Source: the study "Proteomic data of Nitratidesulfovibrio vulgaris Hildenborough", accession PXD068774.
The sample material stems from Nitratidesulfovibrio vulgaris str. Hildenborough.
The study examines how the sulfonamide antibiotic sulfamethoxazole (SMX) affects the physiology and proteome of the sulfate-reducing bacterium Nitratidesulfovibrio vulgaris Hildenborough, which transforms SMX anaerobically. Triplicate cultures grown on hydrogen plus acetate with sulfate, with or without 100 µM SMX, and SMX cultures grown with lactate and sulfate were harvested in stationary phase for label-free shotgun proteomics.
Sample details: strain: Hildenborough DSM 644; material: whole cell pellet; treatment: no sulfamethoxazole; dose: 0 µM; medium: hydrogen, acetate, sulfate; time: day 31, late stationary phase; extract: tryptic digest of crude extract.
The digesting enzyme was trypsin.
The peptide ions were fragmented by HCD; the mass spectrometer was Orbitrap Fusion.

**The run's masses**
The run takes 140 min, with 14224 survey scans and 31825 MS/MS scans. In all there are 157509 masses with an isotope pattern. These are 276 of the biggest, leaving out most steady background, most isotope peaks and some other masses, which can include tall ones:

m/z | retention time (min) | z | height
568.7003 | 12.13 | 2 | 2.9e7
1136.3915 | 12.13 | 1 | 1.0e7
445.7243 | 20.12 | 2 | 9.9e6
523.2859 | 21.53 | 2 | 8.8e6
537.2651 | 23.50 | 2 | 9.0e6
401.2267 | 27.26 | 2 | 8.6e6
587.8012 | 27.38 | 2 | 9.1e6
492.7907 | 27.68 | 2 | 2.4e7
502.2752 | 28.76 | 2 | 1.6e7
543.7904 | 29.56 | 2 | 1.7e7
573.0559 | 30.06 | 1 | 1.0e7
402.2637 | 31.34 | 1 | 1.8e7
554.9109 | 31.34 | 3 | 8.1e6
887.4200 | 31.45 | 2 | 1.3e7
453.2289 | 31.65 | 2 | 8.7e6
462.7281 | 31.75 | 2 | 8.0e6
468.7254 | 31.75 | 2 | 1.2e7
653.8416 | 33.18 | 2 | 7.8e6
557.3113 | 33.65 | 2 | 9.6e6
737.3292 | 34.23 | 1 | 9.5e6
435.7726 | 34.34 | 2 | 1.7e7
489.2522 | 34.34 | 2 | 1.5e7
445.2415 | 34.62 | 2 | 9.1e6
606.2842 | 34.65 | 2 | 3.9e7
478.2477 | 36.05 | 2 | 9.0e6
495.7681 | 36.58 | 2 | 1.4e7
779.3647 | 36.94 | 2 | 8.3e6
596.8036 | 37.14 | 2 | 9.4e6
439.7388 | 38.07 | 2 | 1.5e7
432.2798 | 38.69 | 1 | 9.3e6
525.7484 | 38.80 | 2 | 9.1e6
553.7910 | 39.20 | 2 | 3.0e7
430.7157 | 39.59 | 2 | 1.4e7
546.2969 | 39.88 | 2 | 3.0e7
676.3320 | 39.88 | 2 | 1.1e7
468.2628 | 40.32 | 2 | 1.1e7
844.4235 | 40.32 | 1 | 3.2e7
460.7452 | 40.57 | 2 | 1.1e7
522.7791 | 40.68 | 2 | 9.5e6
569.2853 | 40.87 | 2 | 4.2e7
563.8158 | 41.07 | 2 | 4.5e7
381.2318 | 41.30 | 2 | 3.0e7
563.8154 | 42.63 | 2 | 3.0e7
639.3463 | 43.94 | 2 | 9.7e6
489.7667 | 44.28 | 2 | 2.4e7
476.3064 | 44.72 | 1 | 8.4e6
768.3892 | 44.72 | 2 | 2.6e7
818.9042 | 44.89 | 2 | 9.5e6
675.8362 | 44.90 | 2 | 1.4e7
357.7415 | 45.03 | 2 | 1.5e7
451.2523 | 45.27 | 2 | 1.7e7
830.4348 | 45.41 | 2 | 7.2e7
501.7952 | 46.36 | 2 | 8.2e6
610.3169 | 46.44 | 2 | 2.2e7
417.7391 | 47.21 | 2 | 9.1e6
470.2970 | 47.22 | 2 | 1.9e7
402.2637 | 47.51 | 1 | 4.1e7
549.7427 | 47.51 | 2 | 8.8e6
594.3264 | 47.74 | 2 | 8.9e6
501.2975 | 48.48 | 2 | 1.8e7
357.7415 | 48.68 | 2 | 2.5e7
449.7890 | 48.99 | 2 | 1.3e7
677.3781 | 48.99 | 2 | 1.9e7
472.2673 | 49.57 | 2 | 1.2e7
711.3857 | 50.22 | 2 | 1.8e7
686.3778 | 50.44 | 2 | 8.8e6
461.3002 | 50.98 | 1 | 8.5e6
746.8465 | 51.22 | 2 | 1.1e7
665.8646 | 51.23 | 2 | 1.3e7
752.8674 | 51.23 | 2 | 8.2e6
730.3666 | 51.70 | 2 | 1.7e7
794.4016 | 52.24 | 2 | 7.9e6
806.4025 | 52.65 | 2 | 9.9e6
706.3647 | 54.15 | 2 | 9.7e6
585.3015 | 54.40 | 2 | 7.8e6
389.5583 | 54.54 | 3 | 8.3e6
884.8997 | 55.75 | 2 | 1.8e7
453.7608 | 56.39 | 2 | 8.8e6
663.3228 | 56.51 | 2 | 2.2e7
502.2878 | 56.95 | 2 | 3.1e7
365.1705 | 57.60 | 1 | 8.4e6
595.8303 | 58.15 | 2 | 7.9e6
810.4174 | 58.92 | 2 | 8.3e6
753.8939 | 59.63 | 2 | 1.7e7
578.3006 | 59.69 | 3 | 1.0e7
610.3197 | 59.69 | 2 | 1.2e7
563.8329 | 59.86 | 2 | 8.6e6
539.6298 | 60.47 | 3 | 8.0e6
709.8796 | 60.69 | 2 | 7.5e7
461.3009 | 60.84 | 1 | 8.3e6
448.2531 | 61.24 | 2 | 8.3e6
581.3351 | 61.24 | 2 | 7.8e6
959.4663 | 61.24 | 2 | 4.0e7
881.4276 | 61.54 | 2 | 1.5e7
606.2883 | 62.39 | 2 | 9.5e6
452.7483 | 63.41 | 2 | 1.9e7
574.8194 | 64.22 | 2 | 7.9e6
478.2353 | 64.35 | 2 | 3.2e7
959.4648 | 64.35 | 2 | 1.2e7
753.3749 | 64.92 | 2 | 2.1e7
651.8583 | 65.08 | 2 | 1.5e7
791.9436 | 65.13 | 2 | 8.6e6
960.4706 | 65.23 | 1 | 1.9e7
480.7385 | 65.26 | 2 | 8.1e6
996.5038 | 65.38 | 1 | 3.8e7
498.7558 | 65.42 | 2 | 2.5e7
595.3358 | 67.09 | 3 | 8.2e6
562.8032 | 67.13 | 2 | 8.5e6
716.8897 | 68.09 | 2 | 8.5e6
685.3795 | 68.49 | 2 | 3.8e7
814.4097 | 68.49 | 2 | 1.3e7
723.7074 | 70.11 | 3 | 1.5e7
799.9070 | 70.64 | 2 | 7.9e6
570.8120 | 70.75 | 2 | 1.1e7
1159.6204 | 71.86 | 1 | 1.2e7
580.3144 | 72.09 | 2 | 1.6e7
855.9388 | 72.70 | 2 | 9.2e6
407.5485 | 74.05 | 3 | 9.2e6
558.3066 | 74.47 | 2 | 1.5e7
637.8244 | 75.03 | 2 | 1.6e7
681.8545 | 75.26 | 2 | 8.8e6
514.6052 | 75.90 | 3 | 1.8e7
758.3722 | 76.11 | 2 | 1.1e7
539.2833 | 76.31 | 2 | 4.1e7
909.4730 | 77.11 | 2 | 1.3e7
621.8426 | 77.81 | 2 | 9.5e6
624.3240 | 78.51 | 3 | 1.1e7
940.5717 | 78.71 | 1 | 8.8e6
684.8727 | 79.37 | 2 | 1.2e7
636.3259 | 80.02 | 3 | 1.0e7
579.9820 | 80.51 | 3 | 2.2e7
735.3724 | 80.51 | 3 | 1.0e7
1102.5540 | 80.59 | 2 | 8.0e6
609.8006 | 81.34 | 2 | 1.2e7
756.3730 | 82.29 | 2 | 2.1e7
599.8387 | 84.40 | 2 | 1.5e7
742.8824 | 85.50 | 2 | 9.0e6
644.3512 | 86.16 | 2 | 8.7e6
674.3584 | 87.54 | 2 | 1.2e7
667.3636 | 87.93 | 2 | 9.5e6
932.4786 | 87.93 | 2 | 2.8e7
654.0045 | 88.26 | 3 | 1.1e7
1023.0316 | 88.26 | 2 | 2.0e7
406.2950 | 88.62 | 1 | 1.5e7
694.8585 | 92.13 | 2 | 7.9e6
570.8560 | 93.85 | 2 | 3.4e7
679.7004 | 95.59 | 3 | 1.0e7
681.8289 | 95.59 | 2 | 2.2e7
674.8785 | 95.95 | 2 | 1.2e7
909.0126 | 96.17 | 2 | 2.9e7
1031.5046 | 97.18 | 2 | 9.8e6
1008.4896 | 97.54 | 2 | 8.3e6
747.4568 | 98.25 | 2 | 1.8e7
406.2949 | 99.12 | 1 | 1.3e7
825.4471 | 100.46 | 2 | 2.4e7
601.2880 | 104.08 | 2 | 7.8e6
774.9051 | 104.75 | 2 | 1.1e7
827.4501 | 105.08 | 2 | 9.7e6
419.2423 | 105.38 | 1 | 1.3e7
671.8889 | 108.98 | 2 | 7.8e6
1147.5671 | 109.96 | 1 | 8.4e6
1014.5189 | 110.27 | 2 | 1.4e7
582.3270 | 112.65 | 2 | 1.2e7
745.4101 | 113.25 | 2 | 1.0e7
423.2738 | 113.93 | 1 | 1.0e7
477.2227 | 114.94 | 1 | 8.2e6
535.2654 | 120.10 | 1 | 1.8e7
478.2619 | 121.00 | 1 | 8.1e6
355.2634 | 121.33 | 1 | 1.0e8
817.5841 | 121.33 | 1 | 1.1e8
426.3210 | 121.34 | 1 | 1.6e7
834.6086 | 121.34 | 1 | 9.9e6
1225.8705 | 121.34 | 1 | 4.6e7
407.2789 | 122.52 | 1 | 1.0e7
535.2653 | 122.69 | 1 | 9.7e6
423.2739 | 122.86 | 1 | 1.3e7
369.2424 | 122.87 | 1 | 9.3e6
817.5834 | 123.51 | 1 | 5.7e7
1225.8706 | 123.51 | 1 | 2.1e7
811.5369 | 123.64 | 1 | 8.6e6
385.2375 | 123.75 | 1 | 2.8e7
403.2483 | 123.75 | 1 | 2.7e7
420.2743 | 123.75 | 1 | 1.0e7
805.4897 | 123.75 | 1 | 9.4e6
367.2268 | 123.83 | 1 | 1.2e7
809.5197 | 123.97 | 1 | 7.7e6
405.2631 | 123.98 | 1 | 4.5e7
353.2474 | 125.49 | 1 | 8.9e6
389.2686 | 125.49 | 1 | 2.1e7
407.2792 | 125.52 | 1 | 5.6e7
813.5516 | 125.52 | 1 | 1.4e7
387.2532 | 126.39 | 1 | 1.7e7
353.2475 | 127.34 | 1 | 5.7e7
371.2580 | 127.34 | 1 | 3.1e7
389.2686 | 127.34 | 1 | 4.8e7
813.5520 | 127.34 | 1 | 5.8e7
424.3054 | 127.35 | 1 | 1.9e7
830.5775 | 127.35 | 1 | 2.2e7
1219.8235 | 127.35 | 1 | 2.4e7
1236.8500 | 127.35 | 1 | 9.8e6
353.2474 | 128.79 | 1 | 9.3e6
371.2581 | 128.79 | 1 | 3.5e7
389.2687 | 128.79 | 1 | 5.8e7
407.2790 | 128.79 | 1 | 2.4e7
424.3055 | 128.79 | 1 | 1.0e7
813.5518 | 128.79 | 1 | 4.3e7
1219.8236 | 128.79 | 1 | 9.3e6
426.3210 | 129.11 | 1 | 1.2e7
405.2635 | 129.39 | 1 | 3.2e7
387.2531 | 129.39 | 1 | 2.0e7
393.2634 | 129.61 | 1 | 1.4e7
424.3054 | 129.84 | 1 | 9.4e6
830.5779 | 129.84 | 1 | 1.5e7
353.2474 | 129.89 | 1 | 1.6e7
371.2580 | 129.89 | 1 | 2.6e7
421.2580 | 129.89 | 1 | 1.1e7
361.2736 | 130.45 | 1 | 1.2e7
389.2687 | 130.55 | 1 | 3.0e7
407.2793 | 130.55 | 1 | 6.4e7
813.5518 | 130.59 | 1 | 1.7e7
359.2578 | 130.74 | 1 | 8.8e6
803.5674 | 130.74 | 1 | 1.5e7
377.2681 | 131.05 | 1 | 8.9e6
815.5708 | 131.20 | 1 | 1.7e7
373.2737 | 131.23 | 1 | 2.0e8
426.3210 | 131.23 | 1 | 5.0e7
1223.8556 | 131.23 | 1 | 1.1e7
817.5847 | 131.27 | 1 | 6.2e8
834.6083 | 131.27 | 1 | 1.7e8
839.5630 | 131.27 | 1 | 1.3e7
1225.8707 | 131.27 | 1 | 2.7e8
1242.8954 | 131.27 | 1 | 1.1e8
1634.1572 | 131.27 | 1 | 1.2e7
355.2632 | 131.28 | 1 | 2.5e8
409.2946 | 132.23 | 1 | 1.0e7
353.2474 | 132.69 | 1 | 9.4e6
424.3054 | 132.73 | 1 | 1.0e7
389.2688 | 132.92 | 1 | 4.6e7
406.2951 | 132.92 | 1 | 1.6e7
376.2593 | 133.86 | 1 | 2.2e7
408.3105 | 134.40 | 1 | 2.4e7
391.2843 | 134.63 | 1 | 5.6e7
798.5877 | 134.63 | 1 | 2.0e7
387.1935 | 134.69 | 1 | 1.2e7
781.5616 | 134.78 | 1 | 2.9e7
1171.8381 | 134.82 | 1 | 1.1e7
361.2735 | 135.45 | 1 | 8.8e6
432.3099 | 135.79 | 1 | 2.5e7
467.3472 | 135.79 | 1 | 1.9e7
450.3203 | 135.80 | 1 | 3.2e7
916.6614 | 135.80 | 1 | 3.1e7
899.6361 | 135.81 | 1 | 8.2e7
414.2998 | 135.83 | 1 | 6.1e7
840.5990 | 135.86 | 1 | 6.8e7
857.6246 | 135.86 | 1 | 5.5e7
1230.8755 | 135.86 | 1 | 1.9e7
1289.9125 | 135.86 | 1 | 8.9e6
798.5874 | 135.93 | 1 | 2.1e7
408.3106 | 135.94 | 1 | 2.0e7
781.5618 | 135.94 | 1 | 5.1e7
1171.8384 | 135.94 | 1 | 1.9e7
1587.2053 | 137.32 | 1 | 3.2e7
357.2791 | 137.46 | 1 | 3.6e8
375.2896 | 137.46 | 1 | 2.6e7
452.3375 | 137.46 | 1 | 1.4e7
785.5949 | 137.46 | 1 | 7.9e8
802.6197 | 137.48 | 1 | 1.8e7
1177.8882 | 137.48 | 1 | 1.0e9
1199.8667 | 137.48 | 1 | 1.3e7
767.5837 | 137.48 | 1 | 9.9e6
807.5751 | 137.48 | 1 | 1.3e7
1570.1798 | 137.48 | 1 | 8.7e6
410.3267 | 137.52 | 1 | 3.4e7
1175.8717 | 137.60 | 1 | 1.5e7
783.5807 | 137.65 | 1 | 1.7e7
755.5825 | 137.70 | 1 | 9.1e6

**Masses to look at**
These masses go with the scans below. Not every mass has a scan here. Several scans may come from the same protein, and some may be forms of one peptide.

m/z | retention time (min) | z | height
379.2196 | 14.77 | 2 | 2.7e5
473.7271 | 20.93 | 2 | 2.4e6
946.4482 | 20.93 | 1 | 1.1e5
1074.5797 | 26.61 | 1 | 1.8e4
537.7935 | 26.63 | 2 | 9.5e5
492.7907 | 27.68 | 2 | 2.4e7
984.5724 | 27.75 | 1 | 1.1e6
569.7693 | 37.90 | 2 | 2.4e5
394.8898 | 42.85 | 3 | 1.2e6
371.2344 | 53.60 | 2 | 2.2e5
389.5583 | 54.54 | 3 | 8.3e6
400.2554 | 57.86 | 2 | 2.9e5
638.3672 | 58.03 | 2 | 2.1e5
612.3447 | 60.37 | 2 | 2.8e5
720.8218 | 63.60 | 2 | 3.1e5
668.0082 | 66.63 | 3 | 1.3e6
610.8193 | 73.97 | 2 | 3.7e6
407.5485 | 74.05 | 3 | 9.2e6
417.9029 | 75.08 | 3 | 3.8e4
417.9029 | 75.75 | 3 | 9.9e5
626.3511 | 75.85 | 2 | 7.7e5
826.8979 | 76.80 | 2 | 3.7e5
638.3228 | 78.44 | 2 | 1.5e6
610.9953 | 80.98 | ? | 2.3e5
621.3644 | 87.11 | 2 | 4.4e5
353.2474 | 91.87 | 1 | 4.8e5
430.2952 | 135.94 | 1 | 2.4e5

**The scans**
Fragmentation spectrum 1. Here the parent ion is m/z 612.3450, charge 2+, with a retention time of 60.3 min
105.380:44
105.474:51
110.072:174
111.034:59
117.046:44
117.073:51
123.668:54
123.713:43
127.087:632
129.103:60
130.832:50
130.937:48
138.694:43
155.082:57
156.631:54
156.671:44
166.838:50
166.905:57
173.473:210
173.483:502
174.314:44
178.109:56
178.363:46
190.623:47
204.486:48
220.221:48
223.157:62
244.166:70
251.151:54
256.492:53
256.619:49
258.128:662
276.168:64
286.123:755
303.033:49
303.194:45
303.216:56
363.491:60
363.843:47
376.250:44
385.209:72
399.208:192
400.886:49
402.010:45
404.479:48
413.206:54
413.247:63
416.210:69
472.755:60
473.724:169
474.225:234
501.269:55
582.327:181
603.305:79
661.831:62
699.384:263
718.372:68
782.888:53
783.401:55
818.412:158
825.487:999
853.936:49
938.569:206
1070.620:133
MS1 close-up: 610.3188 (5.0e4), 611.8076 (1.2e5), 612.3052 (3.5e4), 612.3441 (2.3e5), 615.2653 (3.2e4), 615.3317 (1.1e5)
Match: [Carbamidomethyl]-PMIPVKEQPK
Confidence: fair
Runners-up: none found
Ion assignments: y7+ (825.487), b2+ (286.123), a2+ (258.128), a1+ (127.087), y8+ (938.569), b3+ (399.208), int PVKEQ (582.327), y2+ (244.166), y7++ (413.247), y1-H2O+ (129.103), b1+ (155.082), y4+ (501.269)

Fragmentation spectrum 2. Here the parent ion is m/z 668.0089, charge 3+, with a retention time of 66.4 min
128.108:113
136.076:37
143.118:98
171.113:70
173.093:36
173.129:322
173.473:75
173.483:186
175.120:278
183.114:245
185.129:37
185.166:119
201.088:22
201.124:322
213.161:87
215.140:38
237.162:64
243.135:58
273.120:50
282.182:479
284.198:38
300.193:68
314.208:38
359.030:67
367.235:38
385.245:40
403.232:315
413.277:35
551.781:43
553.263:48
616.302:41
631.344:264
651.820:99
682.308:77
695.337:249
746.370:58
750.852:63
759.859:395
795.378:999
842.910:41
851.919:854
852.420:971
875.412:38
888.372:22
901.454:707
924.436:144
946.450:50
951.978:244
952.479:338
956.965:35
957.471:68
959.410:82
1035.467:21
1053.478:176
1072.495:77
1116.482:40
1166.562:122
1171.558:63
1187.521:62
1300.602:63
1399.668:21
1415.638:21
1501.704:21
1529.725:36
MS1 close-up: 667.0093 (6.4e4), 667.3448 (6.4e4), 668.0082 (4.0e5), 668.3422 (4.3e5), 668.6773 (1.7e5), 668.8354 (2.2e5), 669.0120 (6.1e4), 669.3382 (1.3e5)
Match: VTVLAESAERAEDIDIDR
Confidence: firm
Runners-up: none found
Ion assignments: y14++ (795.378), y15++ isotope (852.420), y15++ (851.919), y16++ (901.454), b3-H2O+ (282.182), y13++ (759.859), y17++ isotope (952.479), a2+ (173.129), b2+ (201.124), y3+ (403.232), y1+ (175.120), y5+ (631.344), y12++ (695.337), b2-H2O+ (183.114), y17++ (951.978), int VL-CO (185.166), y11++ (651.820), int VL (213.161), b3+ (300.193), y13-H2O++ (750.852), y6+ (746.370), y2-NH3+ (273.120), y8+ (946.450), y9++ (551.781), y10++ (616.302), y15-H2O++ (842.910), int TVLA (385.245), y7+ (875.412), int TVL (314.208), int LA (185.129), int AE-CO (173.093), b4+ (413.277), int AE (201.088)
Likely interfering peptide: AVIEELESDGFK, 2+, precursor 668.83. Ions: b2+ (171.113), b3+ (284.198), y5+ (553.263), y6+ (682.308), y8+ (924.436), y9+ (1053.478), y10+ (1166.562)

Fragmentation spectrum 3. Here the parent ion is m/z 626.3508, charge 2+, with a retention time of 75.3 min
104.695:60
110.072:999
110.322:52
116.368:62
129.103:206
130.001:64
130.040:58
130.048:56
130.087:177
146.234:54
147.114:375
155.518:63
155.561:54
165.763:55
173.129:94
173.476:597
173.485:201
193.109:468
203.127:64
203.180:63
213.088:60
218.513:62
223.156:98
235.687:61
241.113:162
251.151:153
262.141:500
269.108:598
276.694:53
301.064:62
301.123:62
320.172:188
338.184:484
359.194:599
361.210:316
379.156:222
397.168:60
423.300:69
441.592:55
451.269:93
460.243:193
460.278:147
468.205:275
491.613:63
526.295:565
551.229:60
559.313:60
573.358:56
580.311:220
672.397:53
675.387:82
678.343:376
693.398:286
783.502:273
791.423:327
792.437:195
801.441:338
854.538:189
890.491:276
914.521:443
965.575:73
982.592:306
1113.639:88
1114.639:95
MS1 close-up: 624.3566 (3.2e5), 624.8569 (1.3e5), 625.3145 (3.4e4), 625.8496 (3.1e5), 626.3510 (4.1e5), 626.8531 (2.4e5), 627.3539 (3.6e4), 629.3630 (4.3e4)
Match: SLHLEIVTPDK
Confidence: firm
Runners-up: none found
Ion assignments: imm H (110.072), y3+ (359.194), y9++ (526.295), y2+ (262.141), b3+ (338.184), y8+ (914.521), y1+ (147.114), y7+ (801.441), b6+ (693.398), b5+ (580.311), y1-H2O+ (129.103), y4+ (460.243), b3-H2O+ (320.172), y1-NH3+ (130.087), int LH (251.151), int LH-CO (223.156), a2+ (173.129), b4+ (451.269), b6-H2O+ (675.387), y5+ (559.313), int PD (213.088), y6+ (672.397)
Likely interfering peptide: HMQAPLIVVDK, 2+, precursor 625.85. Ions: b2+ (269.108), y3+ (361.210), b3+ (397.168), y4+ (460.278), b4+ (468.205), b6+ (678.343), y7+ (783.502), b7+ (791.423), y8+ (854.538), b8+ (890.491), y9+ (982.592), y10+ (1113.639)

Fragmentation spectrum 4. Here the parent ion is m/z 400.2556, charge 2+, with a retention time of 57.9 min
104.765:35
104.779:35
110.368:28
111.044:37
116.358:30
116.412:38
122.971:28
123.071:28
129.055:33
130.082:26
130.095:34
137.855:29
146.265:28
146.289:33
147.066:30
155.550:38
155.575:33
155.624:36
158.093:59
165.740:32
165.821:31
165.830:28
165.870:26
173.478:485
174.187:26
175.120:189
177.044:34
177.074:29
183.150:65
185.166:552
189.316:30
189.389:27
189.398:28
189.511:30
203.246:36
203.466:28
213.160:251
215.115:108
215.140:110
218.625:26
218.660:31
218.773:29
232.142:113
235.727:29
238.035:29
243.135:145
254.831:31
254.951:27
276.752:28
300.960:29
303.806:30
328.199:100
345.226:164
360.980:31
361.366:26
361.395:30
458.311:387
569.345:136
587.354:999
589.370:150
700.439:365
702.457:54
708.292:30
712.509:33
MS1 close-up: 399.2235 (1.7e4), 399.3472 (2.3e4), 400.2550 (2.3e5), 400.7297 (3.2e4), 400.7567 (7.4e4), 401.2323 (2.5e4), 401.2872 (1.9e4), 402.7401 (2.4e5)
Match: VLELLGR
Confidence: firm
Runners-up: none found
Ion assignments: y5+ (587.354), a2+ (185.166), y4+ (458.311), y6+ (700.439), b2+ (213.160), y1+ (175.120), y3+ (345.226), int LE (243.135), y5-H2O+ (569.345), y2+ (232.142), int LE-CO (215.140), y2-NH3+ (215.115), y3-NH3+ (328.199), y1-NH3+ (158.093)

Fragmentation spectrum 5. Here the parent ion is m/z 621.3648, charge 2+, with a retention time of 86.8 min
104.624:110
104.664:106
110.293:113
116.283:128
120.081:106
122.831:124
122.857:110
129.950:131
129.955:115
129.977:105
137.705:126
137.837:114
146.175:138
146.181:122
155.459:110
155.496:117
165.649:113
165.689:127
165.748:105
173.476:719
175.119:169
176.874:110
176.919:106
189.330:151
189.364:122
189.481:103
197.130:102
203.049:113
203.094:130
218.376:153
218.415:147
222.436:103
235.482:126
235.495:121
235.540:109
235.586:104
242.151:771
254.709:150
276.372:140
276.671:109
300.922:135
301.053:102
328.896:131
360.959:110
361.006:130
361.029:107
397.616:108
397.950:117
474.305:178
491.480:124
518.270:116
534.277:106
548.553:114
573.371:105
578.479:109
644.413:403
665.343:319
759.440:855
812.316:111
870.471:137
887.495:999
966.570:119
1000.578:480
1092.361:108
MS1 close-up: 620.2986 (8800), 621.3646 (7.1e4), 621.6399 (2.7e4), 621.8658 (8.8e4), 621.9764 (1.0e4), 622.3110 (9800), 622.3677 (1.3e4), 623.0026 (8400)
Match: GAILQDAVSLVR
Confidence: firm
Runners-up: none found
Ion assignments: y8+ (887.495), y7+ (759.440), b3+ (242.151), y9+ (1000.578), y6+ (644.413), y4+ (474.305), y1+ (175.119), y8-NH3+ (870.471), y5+ (573.371)

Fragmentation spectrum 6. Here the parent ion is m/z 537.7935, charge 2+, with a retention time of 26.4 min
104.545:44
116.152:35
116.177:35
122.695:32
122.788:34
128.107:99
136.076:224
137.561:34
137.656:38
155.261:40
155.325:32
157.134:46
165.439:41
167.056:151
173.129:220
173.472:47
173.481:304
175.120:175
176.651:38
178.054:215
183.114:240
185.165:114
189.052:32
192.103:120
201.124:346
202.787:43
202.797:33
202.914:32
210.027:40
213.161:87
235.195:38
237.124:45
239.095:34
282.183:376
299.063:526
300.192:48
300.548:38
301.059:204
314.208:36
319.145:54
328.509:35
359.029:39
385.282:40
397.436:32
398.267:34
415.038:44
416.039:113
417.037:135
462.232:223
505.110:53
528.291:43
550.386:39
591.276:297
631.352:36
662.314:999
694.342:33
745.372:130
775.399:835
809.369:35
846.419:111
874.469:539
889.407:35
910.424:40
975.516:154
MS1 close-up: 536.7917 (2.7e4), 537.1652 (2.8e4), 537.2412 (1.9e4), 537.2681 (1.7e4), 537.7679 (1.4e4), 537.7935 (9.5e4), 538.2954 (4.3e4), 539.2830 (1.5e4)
Against scan 2, this peptide measures about 927.43 Da lighter. Shared peaks include scan 2's b2+, b3+ and y1+.
Match: VTVLAESAER
Confidence: firm
Runners-up: none found
Ion assignments: y6+ (662.314), y7+ (775.399), y8+ (874.469), b3-H2O+ (282.183), b2+ (201.124), y5+ (591.276), b2-H2O+ (183.114), y4+ (462.232), a2+ (173.129), y1+ (175.120), y9+ (975.516), int VL-CO (185.165), int VL (213.161), b3+ (300.192), int TVL (314.208)

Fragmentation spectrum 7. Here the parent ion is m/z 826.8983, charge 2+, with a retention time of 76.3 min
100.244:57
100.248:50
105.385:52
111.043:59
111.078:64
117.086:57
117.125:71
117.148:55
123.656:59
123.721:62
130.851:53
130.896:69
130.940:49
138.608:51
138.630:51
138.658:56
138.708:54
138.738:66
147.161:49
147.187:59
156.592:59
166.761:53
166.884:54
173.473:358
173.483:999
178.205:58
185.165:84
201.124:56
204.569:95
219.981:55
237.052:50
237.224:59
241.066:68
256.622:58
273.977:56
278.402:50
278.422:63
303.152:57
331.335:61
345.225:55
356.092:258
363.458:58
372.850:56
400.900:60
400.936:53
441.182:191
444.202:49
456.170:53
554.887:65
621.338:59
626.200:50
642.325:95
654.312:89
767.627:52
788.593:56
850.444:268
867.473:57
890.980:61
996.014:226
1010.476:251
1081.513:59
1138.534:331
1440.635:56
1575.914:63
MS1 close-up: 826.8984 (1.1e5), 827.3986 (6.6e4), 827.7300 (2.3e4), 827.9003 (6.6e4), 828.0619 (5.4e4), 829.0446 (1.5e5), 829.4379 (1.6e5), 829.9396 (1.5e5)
Match: IVGGGMGAC[Carbamidomethyl]GTAFEAVR
Confidence: good
Runners-up: none found
Ion assignments: y11+ (1138.534), y8+ (850.444), y9+ (1010.476), a2+ (185.165), y5+ (621.338), y10+ (1081.513), y15+ (1440.635), y3+ (345.225)

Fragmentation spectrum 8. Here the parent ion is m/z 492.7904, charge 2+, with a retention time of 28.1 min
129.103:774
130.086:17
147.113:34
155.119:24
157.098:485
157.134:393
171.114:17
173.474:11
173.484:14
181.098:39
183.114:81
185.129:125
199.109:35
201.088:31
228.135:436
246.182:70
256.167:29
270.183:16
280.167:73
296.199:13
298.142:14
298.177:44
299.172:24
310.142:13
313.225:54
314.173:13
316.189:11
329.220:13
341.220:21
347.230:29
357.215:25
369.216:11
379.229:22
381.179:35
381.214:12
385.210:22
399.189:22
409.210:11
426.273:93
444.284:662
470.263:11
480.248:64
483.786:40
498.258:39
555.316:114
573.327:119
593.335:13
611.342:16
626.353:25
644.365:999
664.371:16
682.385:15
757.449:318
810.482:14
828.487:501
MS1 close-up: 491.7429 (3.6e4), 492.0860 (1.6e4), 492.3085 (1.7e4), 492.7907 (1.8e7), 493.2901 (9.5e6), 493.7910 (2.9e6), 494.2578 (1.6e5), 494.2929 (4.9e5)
Match: GVAIAEPTVK
Confidence: firm
Runners-up: none found
Ion assignments: y6+ (644.365), a2+ (129.103), y4+ (444.284), y8+ (828.487), b2+ (157.098), b3+ (228.135), int AI-CO (157.134), y7+ (757.449), int AI (185.129), y5+ (573.327), y5-H2O+ (555.316), y4-H2O+ (426.273), int PTV-H2O (280.167), y2+ (246.182), a4+ (313.225), int PTV (298.177), p-H2O++ (483.786), int PT-H2O (181.098), int PT (199.109), y1+ (147.113), int AE (201.088), y3+ (347.230), int AIA (256.167), y6-H2O+ (626.353), int AEPT (399.189), y7++ (379.229), int AIAE (385.210), b4+ (341.220), y1-NH3+ (130.086), int VA (171.114), y8-H2O+ (810.482), int AEP (298.142), y3-H2O+ (329.220), y6-NH3++ (314.173)

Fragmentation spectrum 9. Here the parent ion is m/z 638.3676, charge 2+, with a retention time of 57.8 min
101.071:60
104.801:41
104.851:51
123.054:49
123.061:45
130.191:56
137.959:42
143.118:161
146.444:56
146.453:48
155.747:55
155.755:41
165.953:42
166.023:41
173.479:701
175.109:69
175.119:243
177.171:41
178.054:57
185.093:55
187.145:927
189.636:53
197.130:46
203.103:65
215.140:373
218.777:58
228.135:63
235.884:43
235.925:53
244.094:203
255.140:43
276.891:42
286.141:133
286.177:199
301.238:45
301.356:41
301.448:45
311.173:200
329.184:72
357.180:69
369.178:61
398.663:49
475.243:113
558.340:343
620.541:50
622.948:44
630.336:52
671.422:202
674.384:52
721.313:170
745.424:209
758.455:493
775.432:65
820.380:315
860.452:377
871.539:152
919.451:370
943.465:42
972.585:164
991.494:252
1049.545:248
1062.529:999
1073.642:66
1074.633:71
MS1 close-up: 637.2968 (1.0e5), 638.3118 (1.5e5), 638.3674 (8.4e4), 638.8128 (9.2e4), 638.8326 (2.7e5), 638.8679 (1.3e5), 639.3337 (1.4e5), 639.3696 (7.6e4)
Match: TTTTLSLGAALAR
Confidence: firm
Runners-up: none found
Ion assignments: y8+ (758.455), y6+ (558.340), y1+ (175.119), y7+ (671.422), y10+ (972.585), y9+ (871.539), b3-H2O+ (286.141), int SLGA (329.184), a2+ (175.109), y11+ (1073.642), b2+ (203.103), b2-H2O+ (185.093)
Likely interfering peptide: ADGIVVMDYHR, 2+, precursor 638.31. Ions: b3+ (244.094), b4+ (357.180), y3+ (475.243), y5+ (721.313), y6+ (820.380), y7+ (919.451)

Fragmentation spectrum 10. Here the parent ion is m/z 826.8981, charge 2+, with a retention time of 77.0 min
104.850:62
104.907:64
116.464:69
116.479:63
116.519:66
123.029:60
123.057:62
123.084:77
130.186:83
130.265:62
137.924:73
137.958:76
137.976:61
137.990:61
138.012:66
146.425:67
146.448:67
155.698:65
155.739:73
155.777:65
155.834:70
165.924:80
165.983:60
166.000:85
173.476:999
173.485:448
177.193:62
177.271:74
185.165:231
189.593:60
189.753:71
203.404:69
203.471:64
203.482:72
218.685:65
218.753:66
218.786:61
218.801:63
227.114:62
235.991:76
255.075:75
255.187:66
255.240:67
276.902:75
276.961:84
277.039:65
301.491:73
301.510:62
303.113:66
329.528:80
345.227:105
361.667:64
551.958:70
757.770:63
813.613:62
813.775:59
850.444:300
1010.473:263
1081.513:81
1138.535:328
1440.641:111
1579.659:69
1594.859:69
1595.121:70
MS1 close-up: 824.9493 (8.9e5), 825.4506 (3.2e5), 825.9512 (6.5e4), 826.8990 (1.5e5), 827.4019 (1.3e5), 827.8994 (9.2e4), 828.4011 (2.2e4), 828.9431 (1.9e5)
Same precursor as scan 7. Shared peaks include that scan's y3+, y8+, y9+, y10+, y11+ and y15+.
Match: IVGGGMGAC[Carbamidomethyl]GTAFEAVR
Confidence: good
Runners-up: none found
Ion assignments: y11+ (1138.535), y8+ (850.444), y9+ (1010.473), a2+ (185.165), y15+ (1440.641), y3+ (345.227), y10+ (1081.513), int GGGM (303.113)

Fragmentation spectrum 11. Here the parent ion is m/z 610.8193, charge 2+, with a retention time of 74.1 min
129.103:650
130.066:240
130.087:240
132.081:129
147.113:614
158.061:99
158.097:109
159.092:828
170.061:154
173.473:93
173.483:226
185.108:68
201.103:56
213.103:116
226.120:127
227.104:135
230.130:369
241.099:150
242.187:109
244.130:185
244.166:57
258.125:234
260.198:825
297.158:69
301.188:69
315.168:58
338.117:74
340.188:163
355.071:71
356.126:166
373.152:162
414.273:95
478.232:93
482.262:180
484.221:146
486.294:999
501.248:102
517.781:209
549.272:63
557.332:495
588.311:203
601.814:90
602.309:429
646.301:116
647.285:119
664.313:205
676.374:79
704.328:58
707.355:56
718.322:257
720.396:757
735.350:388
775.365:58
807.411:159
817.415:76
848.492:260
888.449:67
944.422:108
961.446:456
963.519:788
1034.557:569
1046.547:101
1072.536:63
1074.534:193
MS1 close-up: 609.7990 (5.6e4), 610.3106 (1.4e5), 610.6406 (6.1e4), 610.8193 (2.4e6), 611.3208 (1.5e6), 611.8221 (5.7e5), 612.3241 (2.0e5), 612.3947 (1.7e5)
Match: WADKYAPELK
Confidence: firm
Runners-up: none found
Ion assignments: y4+ (486.294), imm W (159.092), y2+ (260.198), y8+ (963.519), y6+ (720.396), y1-H2O+ (129.103), y1+ (147.113), y9+ (1034.557), y5+ (557.332), b8+ (961.446), p-NH3++ (602.309), b6+ (735.350), a2+ (230.130), y7+ (848.492), b6-NH3+ (718.322), y1-NH3+ (130.087), b2+ (258.125), y9++ (517.781), b5+ (664.313), b9+ (1074.534), int DK (244.130), y8++ (482.262), int PEL (340.188), b3+ (373.152), b4-NH3+ (484.221), int PE (227.104), b5-NH3+ (647.285), b5-H2O+ (646.301), y2-H2O+ (242.187), b8-NH3+ (944.422), b4+ (501.248), int ADKY (478.232), p-H2O++ (601.814), int ADK (315.168), a6+ (707.355)

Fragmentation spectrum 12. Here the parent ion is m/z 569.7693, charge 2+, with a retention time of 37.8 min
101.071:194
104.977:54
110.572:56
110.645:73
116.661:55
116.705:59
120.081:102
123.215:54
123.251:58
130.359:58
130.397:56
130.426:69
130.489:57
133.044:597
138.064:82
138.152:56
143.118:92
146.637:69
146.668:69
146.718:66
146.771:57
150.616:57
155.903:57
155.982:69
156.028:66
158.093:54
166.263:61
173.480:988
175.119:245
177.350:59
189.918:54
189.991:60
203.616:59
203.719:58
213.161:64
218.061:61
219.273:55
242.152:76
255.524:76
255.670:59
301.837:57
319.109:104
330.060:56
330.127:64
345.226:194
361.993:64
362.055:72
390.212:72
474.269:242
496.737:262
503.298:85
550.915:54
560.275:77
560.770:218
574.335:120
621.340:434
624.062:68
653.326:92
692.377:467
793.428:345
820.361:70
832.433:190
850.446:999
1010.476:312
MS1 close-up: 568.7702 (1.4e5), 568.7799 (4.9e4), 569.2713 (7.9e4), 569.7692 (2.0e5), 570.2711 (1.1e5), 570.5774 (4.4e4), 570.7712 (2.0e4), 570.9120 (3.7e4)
Relative to scan 10, the neutral mass is about 514.26 Da lighter. Shared peaks include scan 10's y3+, y8+ and y9+.
Match: GAC[Carbamidomethyl]GTAFEAVR
Confidence: firm
Runners-up: none found
Ion assignments: y8+ (850.446), imm C(cam) (133.044), y6+ (692.377), y5+ (621.340), y7+ (793.428), y9+ (1010.476), y9-H2O++ (496.737), y1+ (175.119), y4+ (474.269), p-H2O++ (560.770), a2+ (101.071), y3+ (345.226), y8-H2O+ (832.433), int C[Carbamidomethyl]GT (319.109), imm F (120.081), int C[Carbamidomethyl]G (218.061), y1-NH3+ (158.093)

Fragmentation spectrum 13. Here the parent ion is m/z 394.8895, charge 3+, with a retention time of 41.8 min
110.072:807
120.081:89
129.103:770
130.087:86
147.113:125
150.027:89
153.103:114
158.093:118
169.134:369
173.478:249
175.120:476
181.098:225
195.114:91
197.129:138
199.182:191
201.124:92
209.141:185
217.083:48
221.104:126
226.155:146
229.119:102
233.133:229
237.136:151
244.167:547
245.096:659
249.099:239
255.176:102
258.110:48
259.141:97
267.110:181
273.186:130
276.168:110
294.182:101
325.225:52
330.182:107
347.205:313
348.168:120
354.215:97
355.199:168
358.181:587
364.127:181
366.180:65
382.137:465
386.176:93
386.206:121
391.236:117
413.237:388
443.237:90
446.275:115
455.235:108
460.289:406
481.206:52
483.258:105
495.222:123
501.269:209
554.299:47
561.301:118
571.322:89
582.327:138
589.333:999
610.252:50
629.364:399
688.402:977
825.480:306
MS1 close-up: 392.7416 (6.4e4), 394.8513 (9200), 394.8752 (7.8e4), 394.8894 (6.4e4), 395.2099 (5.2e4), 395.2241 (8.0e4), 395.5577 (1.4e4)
Match: PM[Oxidation]IPVKEQPK
Confidence: firm
Runners-up: none found
Ion assignments: y1-H2O+ (129.103), b2+ (245.096), b3+ (358.181), y2+ (244.167), y5+ (629.364), y7+ (825.480), b2-CH4SO+ (181.098), y4+ (501.269), y3-NH3+ (355.199), y2-H2O+ (226.155), int PVKEQ (582.327), y1+ (147.113), int KEQ (386.206), b4-CH4SO+ (391.236), b4+ (455.235), a3+ (330.182), y4-H2O+ (483.258), b3-CH4SO+ (294.182), y3-H2O+ (354.215), y1-NH3+ (130.087), int PVK (325.225), b5+ (554.299)
Likely interfering peptide: LDEHVELATR, 3+, precursor 394.87. Ions: y1+ (175.120), b2+ (229.119), y2+ (276.168), y3+ (347.205), y4+ (460.289), b4+ (495.222), y5+ (589.333), y6+ (688.402)

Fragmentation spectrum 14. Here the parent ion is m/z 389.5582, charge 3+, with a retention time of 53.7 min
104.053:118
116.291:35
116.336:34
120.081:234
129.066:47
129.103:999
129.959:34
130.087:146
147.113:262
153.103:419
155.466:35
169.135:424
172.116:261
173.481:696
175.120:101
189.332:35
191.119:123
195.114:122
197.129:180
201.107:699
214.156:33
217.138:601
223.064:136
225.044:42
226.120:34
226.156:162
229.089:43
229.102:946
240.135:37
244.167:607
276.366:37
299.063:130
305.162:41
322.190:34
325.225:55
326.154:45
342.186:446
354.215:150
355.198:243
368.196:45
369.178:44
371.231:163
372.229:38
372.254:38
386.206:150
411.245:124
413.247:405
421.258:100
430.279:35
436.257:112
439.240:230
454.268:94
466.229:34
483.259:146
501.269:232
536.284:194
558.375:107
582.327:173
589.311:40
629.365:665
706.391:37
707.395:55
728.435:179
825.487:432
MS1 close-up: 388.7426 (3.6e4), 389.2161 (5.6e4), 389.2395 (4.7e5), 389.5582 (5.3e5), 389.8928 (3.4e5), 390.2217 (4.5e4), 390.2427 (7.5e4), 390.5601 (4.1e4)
Relative to scan 13, this peptide measures about 15.99 Da lighter. Recurring here: scan 13's y1+, y2+, y4+, y5+ and y7+. Shifted by that mass: that scan's b2+ to 229.102, b3+ to 342.186, b4+ to 439.240.
Match: PMIPVKEQPK
Confidence: firm
Runners-up: none found
Ion assignments: y1-H2O+ (129.103), b2+ (229.102), a2+ (201.107), y5+ (629.365), y2+ (244.167), b3+ (342.186), y7+ (825.487), int PV-CO (169.135), y7++ (413.247), y1+ (147.113), y3-NH3+ (355.198), y4+ (501.269), b4+ (439.240), int PV (197.129), y6+ (728.435), int PVKEQ (582.327), y2-H2O+ (226.156), y3-H2O+ (354.215), int KEQ (386.206), y4-H2O+ (483.259), y1-NH3+ (130.087), a4+ (411.245), imm M (104.053), int PVKE (454.268), int PVK (325.225), int KEQ-H2O (368.196), y3+ (372.229), int QP (226.120)

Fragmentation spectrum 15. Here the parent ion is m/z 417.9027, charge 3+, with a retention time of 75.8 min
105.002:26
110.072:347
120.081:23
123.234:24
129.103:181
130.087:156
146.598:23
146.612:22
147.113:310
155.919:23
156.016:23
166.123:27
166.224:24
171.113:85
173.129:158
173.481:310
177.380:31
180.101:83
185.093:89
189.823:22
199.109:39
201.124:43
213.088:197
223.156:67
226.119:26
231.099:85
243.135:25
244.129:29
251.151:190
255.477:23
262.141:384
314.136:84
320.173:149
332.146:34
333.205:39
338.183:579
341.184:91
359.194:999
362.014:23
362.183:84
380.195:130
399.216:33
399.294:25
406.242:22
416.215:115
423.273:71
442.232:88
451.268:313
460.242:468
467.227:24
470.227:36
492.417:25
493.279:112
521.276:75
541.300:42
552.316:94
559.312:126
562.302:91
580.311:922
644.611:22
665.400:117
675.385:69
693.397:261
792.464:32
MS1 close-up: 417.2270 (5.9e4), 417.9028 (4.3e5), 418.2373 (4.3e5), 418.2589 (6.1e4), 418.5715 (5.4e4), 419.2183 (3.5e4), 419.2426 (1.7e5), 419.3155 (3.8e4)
The same neutral mass as scan 3, in a different charge state. The peaks in common include scan 3's b4+, b5+, b6+, y1+, y2+, y3+, y4+ and y5+.
Match: SLHLEIVTPDK
Confidence: firm
Runners-up: none found
Ion assignments: y3+ (359.194), b5+ (580.311), b3+ (338.183), y4+ (460.242), y2+ (262.141), imm H (110.072), b4+ (451.268), y1+ (147.113), b6+ (693.397), int PD (213.088), int LH (251.151), y1-H2O+ (129.103), a2+ (173.129), y1-NH3+ (130.087), b3-H2O+ (320.173), int HLE (380.195), y5+ (559.312), a6+ (665.400), int LHLE (493.279), a5+ (552.316), y3-H2O+ (341.184), b5-H2O+ (562.302), int PD-CO (185.093), y4-H2O+ (442.232), int TP-CO (171.113), int TPD (314.136), int HLE-H2O (362.183), y3++ (180.101), a4+ (423.273), b6-H2O+ (675.385), int LH-CO (223.156), b2+ (201.124), y5-H2O+ (541.300), int TP (199.109), b7+ (792.464), y2-H2O+ (244.129), int LE (243.135)

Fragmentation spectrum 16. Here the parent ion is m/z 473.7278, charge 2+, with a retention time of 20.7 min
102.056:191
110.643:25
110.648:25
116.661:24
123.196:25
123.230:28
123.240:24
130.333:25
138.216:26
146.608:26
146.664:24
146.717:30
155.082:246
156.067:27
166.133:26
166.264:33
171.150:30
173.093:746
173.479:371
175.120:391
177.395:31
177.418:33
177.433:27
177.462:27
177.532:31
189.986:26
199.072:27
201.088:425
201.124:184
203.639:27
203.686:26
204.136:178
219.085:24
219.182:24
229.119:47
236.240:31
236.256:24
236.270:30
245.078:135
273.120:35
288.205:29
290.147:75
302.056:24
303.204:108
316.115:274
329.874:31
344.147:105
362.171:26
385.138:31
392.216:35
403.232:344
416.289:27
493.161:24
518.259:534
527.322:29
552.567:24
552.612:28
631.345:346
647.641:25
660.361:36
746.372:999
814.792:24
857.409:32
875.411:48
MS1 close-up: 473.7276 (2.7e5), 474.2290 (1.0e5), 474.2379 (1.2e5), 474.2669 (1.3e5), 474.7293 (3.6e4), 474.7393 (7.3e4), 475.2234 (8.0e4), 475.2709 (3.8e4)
Relative to scan 2, this peptide measures about 1055.56 Da lighter. Recurring here: that scan's y1+, y3+, y5+, y6+ and y7+.
Match: AEDIDIDR
Confidence: firm
Runners-up: none found
Ion assignments: y6+ (746.372), a2+ (173.093), y4+ (518.259), b2+ (201.088), y1+ (175.120), y5+ (631.345), y3+ (403.232), b3+ (316.115), imm E (102.056), int DI-CO (201.124), int ED (245.078), int DID (344.147), y2+ (290.147), y7+ (875.411), int DI (229.119), y2-NH3+ (273.120), y7-H2O+ (857.409)

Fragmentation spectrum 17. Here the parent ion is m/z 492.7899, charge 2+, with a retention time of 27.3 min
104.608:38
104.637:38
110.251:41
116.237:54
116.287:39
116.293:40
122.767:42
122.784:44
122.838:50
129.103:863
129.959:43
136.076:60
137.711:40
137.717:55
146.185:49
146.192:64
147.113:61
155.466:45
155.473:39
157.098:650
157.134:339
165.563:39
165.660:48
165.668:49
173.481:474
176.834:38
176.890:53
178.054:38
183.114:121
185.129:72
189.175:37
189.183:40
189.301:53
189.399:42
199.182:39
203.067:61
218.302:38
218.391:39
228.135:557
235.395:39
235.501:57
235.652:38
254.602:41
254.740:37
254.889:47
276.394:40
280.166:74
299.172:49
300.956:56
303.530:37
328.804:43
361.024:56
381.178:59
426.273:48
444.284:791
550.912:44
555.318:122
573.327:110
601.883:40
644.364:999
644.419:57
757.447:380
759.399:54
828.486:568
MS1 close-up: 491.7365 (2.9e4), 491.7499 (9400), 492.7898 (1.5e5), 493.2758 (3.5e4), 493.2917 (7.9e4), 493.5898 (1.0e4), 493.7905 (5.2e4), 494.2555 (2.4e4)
Same precursor as scan 8. Recurring here: that scan's b2+, b3+, y1+, y4+, y5+, y6+, y7+ and y8+.
Match: GVAIAEPTVK
Confidence: firm
Runners-up: none found
Ion assignments: y6+ (644.364), a2+ (129.103), y4+ (444.284), b2+ (157.098), y8+ (828.486), b3+ (228.135), y7+ (757.447), int AI-CO (157.134), y5-H2O+ (555.318), y5+ (573.327), int AI (185.129), y1+ (147.113), y4-H2O+ (426.273)

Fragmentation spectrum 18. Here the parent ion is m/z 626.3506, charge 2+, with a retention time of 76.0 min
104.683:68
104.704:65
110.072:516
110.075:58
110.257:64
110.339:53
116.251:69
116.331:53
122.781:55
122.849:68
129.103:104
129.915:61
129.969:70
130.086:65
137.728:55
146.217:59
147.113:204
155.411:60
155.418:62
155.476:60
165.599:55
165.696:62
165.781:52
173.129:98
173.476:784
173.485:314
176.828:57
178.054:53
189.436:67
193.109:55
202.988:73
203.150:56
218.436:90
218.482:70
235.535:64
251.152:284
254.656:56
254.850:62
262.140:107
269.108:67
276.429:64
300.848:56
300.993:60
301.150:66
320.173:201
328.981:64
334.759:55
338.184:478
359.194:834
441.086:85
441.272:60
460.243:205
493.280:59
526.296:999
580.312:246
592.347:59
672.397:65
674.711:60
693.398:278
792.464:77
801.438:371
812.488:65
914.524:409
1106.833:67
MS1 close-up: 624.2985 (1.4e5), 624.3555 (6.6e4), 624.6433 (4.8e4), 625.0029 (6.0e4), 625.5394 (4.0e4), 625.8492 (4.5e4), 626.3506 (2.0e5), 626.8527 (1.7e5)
Same neutral mass as scan 15, at another charge and at about the same time. Shared peaks include that scan's b3+, b5+, b6+, b7+, y1+, y2+, y3+ and y4+.
Match: SLHLEIVTPDK
Confidence: firm
Runners-up: none found
Ion assignments: y9++ (526.296), y3+ (359.194), imm H (110.072), b3+ (338.184), y8+ (914.524), y7+ (801.438), int LH (251.152), b6+ (693.398), b5+ (580.312), y4+ (460.243), y1+ (147.113), b3-H2O+ (320.173), y2+ (262.140), y1-H2O+ (129.103), a2+ (173.129), b7+ (792.464), y1-NH3+ (130.086), y6+ (672.397), int LHLE (493.280)

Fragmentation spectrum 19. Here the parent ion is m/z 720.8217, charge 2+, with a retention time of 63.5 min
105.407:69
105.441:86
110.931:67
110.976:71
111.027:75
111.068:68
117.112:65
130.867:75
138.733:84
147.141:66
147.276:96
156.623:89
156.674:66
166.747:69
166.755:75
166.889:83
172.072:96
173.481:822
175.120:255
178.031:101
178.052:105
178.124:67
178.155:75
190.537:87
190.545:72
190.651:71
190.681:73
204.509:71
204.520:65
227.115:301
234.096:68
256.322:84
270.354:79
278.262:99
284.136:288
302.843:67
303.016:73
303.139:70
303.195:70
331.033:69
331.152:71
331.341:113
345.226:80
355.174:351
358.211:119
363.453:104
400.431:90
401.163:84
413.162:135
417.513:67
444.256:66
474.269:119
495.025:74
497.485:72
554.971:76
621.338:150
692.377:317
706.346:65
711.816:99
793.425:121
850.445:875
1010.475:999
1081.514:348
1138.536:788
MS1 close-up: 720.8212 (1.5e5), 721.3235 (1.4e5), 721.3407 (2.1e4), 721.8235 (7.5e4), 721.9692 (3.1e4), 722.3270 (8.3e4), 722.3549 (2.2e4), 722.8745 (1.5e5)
Compared with scan 10, the neutral mass is about 212.15 Da lighter. Shared peaks include that scan's y3+, y8+, y9+, y10+ and y11+.
Match: GGGMGAC[Carbamidomethyl]GTAFEAVR
Confidence: firm
Runners-up: none found
Ion assignments: y9+ (1010.475), y8+ (850.445), y11+ (1138.536), y10+ (1081.514), y6+ (692.377), y1+ (175.120), y5+ (621.338), b6-H2O+ (413.162), y7+ (793.425), y4+ (474.269), p-H2O++ (711.816), b3+ (172.072), y3+ (345.226)

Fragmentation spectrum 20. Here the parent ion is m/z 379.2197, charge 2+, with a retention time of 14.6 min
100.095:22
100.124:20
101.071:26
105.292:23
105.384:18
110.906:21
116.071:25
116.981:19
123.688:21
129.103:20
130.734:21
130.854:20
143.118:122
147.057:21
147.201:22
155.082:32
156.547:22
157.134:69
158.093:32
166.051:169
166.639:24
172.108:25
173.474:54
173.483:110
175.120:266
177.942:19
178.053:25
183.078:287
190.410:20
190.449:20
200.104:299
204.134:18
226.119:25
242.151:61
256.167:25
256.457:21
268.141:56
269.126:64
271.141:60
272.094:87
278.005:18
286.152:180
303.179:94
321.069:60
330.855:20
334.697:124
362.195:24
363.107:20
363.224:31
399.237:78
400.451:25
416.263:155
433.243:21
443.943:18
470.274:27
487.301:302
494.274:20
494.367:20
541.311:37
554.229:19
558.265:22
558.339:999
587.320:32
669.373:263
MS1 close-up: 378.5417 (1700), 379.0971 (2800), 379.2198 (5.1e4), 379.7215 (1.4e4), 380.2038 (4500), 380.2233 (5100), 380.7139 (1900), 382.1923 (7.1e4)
Match: AQAALQR
Confidence: firm
Runners-up: none found
Ion assignments: y5+ (558.339), y4+ (487.301), b2+ (200.104), b2-NH3+ (183.078), y1+ (175.120), y6-NH3+ (669.373), y2-NH3+ (286.152), y3+ (416.263), y2+ (303.179), y3-NH3+ (399.237), int LQ (242.151), b3+ (271.141), y5-NH3+ (541.311), y1-NH3+ (158.093), y4-NH3+ (470.274), imm Q (101.071), a2+ (172.108), int AAL (256.167)

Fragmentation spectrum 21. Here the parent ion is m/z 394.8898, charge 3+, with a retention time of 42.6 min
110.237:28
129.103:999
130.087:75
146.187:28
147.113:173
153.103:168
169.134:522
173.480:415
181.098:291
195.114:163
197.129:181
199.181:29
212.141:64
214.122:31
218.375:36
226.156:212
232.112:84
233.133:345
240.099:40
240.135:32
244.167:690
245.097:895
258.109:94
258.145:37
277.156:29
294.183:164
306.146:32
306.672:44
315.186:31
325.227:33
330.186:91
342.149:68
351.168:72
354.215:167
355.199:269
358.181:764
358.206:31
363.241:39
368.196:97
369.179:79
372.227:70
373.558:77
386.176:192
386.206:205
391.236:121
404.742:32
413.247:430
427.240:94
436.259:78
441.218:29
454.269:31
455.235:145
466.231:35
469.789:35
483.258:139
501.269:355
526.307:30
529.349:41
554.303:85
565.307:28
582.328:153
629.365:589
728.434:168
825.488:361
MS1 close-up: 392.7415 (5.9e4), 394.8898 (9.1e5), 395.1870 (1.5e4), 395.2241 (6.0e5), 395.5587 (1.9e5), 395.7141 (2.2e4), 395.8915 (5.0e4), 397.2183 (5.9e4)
The same precursor as scan 13. The peaks in common include that scan's b3+, b4+, b5+, y1+, y2+, y4+, y5+ and y7+.
Match: PM[Oxidation]IPVKEQPK
Confidence: firm
Runners-up: none found
Ion assignments: y1-H2O+ (129.103), b2+ (245.097), b3+ (358.181), y2+ (244.167), y5+ (629.365), int PV-CO (169.134), y7++ (413.247), y7+ (825.488), y4+ (501.269), b2-CH4SO+ (181.098), y3-NH3+ (355.199), y2-H2O+ (226.156), int KEQ (386.206), int PV (197.129), y1+ (147.113), y6+ (728.434), y3-H2O+ (354.215), b3-CH4SO+ (294.183), int PVKEQ (582.328), b4+ (455.235), y4-H2O+ (483.258), b4-CH4SO+ (391.236), int KEQ-H2O (368.196), int EQ (258.109), a4+ (427.240), a3+ (330.186), b5+ (554.303), p-CH4SO+++ (373.558), y1-NH3+ (130.087), y3+ (372.227), y5-NH3++ (306.672), int EQ-H2O (240.099), int KE (258.145), y8++ (469.789), int PVK (325.227), int KE-H2O (240.135), int PVKE (454.269), y5++ (315.186), a5+ (526.307)

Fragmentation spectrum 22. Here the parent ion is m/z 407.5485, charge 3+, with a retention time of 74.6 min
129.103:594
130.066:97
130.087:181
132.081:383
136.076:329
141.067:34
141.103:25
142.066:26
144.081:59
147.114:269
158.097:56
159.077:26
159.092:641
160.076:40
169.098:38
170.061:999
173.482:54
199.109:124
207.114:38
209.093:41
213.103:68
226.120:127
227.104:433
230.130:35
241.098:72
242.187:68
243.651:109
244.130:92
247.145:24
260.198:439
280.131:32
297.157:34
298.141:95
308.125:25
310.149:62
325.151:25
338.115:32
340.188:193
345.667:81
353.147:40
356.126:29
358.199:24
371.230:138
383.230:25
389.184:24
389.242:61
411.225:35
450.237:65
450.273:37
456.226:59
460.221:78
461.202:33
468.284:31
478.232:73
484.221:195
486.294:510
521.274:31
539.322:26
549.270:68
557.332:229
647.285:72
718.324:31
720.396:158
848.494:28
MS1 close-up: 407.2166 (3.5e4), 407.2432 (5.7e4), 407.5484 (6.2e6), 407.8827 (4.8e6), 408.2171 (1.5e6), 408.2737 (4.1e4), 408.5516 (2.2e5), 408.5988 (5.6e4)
Same neutral mass as scan 11, in a different charge state and at about the same time. The peaks in common include that scan's y1+, y2+, y4+, y5+, y6+ and y7+.
Match: WADKYAPELK
Confidence: firm
Runners-up: none found
Ion assignments: imm W (159.092), y1-H2O+ (129.103), y4+ (486.294), y2+ (260.198), int PE (227.104), imm Y (136.076), y1+ (147.114), y5+ (557.332), b4-NH3+ (484.221), int PEL (340.188), y1-NH3+ (130.087), y6+ (720.396), y3-H2O+ (371.230), int PE-CO (199.109), y4++ (243.651), int APE (298.141), int DK (244.130), int ADKY (478.232), b5-NH3+ (647.285), y2-H2O+ (242.187), y3+ (389.242), int PE-H2O (209.093), int AP (169.098), a2+ (230.130), int APEL (411.225), int YAPE (461.202), int APE-H2O (280.131), y4-H2O+ (468.284), b6-NH3+ (718.324), y7+ (848.494), y5-H2O+ (539.322), int AP-CO (141.103)

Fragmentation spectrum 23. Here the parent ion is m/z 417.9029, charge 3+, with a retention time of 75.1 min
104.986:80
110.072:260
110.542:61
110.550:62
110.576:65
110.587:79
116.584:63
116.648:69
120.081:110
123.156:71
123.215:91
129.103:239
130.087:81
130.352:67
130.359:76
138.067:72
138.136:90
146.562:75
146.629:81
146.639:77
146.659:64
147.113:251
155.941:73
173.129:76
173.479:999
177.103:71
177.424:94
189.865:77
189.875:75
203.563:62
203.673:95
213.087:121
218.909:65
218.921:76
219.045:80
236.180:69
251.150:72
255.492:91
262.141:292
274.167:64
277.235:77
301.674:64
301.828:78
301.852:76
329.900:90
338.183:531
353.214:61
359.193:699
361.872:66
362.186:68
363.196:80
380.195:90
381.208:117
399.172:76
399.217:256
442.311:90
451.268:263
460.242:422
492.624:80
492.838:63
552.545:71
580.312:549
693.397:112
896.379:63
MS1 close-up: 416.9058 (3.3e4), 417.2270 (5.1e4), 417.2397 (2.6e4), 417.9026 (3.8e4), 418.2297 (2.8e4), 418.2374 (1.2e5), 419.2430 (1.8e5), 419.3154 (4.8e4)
The same neutral mass as scan 3, at another charge and at about the same time. The peaks in common include that scan's b3+, b4+, b5+, b6+, y1+, y2+, y3+ and y4+.
Match: SLHLEIVTPDK
Confidence: firm
Runners-up: none found
Ion assignments: y3+ (359.193), b5+ (580.312), b3+ (338.183), y4+ (460.242), y2+ (262.141), b4+ (451.268), imm H (110.072), y1+ (147.113), y1-H2O+ (129.103), b6+ (693.397), int HLE (380.195), y1-NH3+ (130.087), a2+ (173.129), int HLE-H2O (362.186)

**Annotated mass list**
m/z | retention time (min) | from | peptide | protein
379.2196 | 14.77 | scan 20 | AQAALQR | atpC
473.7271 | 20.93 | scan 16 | AEDIDIDR | atpC
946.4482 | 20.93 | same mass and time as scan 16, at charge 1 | AEDIDIDR | atpC
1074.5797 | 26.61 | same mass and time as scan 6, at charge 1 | VTVLAESAER | atpC
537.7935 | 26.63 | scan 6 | VTVLAESAER | atpC
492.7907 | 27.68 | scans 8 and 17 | GVAIAEPTVK | aprA
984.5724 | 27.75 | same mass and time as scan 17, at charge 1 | GVAIAEPTVK | aprA
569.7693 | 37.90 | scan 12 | GAC[Carbamidomethyl]GTAFEAVR | aprA
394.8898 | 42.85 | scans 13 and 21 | PM[Oxidation]IPVKEQPK | aprA
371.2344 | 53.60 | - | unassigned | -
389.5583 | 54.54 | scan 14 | PMIPVKEQPK | aprA
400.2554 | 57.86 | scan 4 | VLELLGR | ParA family protein (Q72AC2)
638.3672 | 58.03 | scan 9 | TTTTLSLGAALAR | ParA family protein (Q72AC2)
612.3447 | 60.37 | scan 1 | [Carbamidomethyl]-PMIPVKEQPK (uncertain) | aprA, if the peptide is right
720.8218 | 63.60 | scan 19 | GGGMGAC[Carbamidomethyl]GTAFEAVR | aprA
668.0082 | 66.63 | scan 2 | VTVLAESAERAEDIDIDR | atpC
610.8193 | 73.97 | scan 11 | WADKYAPELK | aprA
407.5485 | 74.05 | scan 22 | WADKYAPELK | aprA
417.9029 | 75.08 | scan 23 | SLHLEIVTPDK | atpC
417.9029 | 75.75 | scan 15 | SLHLEIVTPDK | atpC
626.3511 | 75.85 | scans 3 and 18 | SLHLEIVTPDK | atpC
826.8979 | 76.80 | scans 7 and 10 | IVGGGMGAC[Carbamidomethyl]GTAFEAVR | aprA
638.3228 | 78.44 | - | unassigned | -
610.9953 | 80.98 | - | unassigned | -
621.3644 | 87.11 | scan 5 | GAILQDAVSLVR | ParA family protein (Q72AC2)
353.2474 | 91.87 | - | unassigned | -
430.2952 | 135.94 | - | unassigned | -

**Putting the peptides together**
- Scans 2, 3, 6, 15, 16, 18, 20 and 23: 5 peptides of ATP synthase epsilon chain (atpC, Q72E05). These scans cover residues 4-14, 76-93 and 117-123 of its 134 residues.
- Scans 4, 5 and 9: 3 peptides of ParA family protein (DVU_2075, Q72AC2). These scans cover residues 18-30, 111-122 and 201-207 of its 258 residues.
- Scans 7, 8, 10, 11, 12, 13, 14, 17, 19, 21 and 22: 6 peptides of Adenylyl-sulphate reductase, alpha subunit (aprA, Q72DT2). These scans cover residues 2-21 and 29-55 of its 664 residues. Scan 1 may belong here too.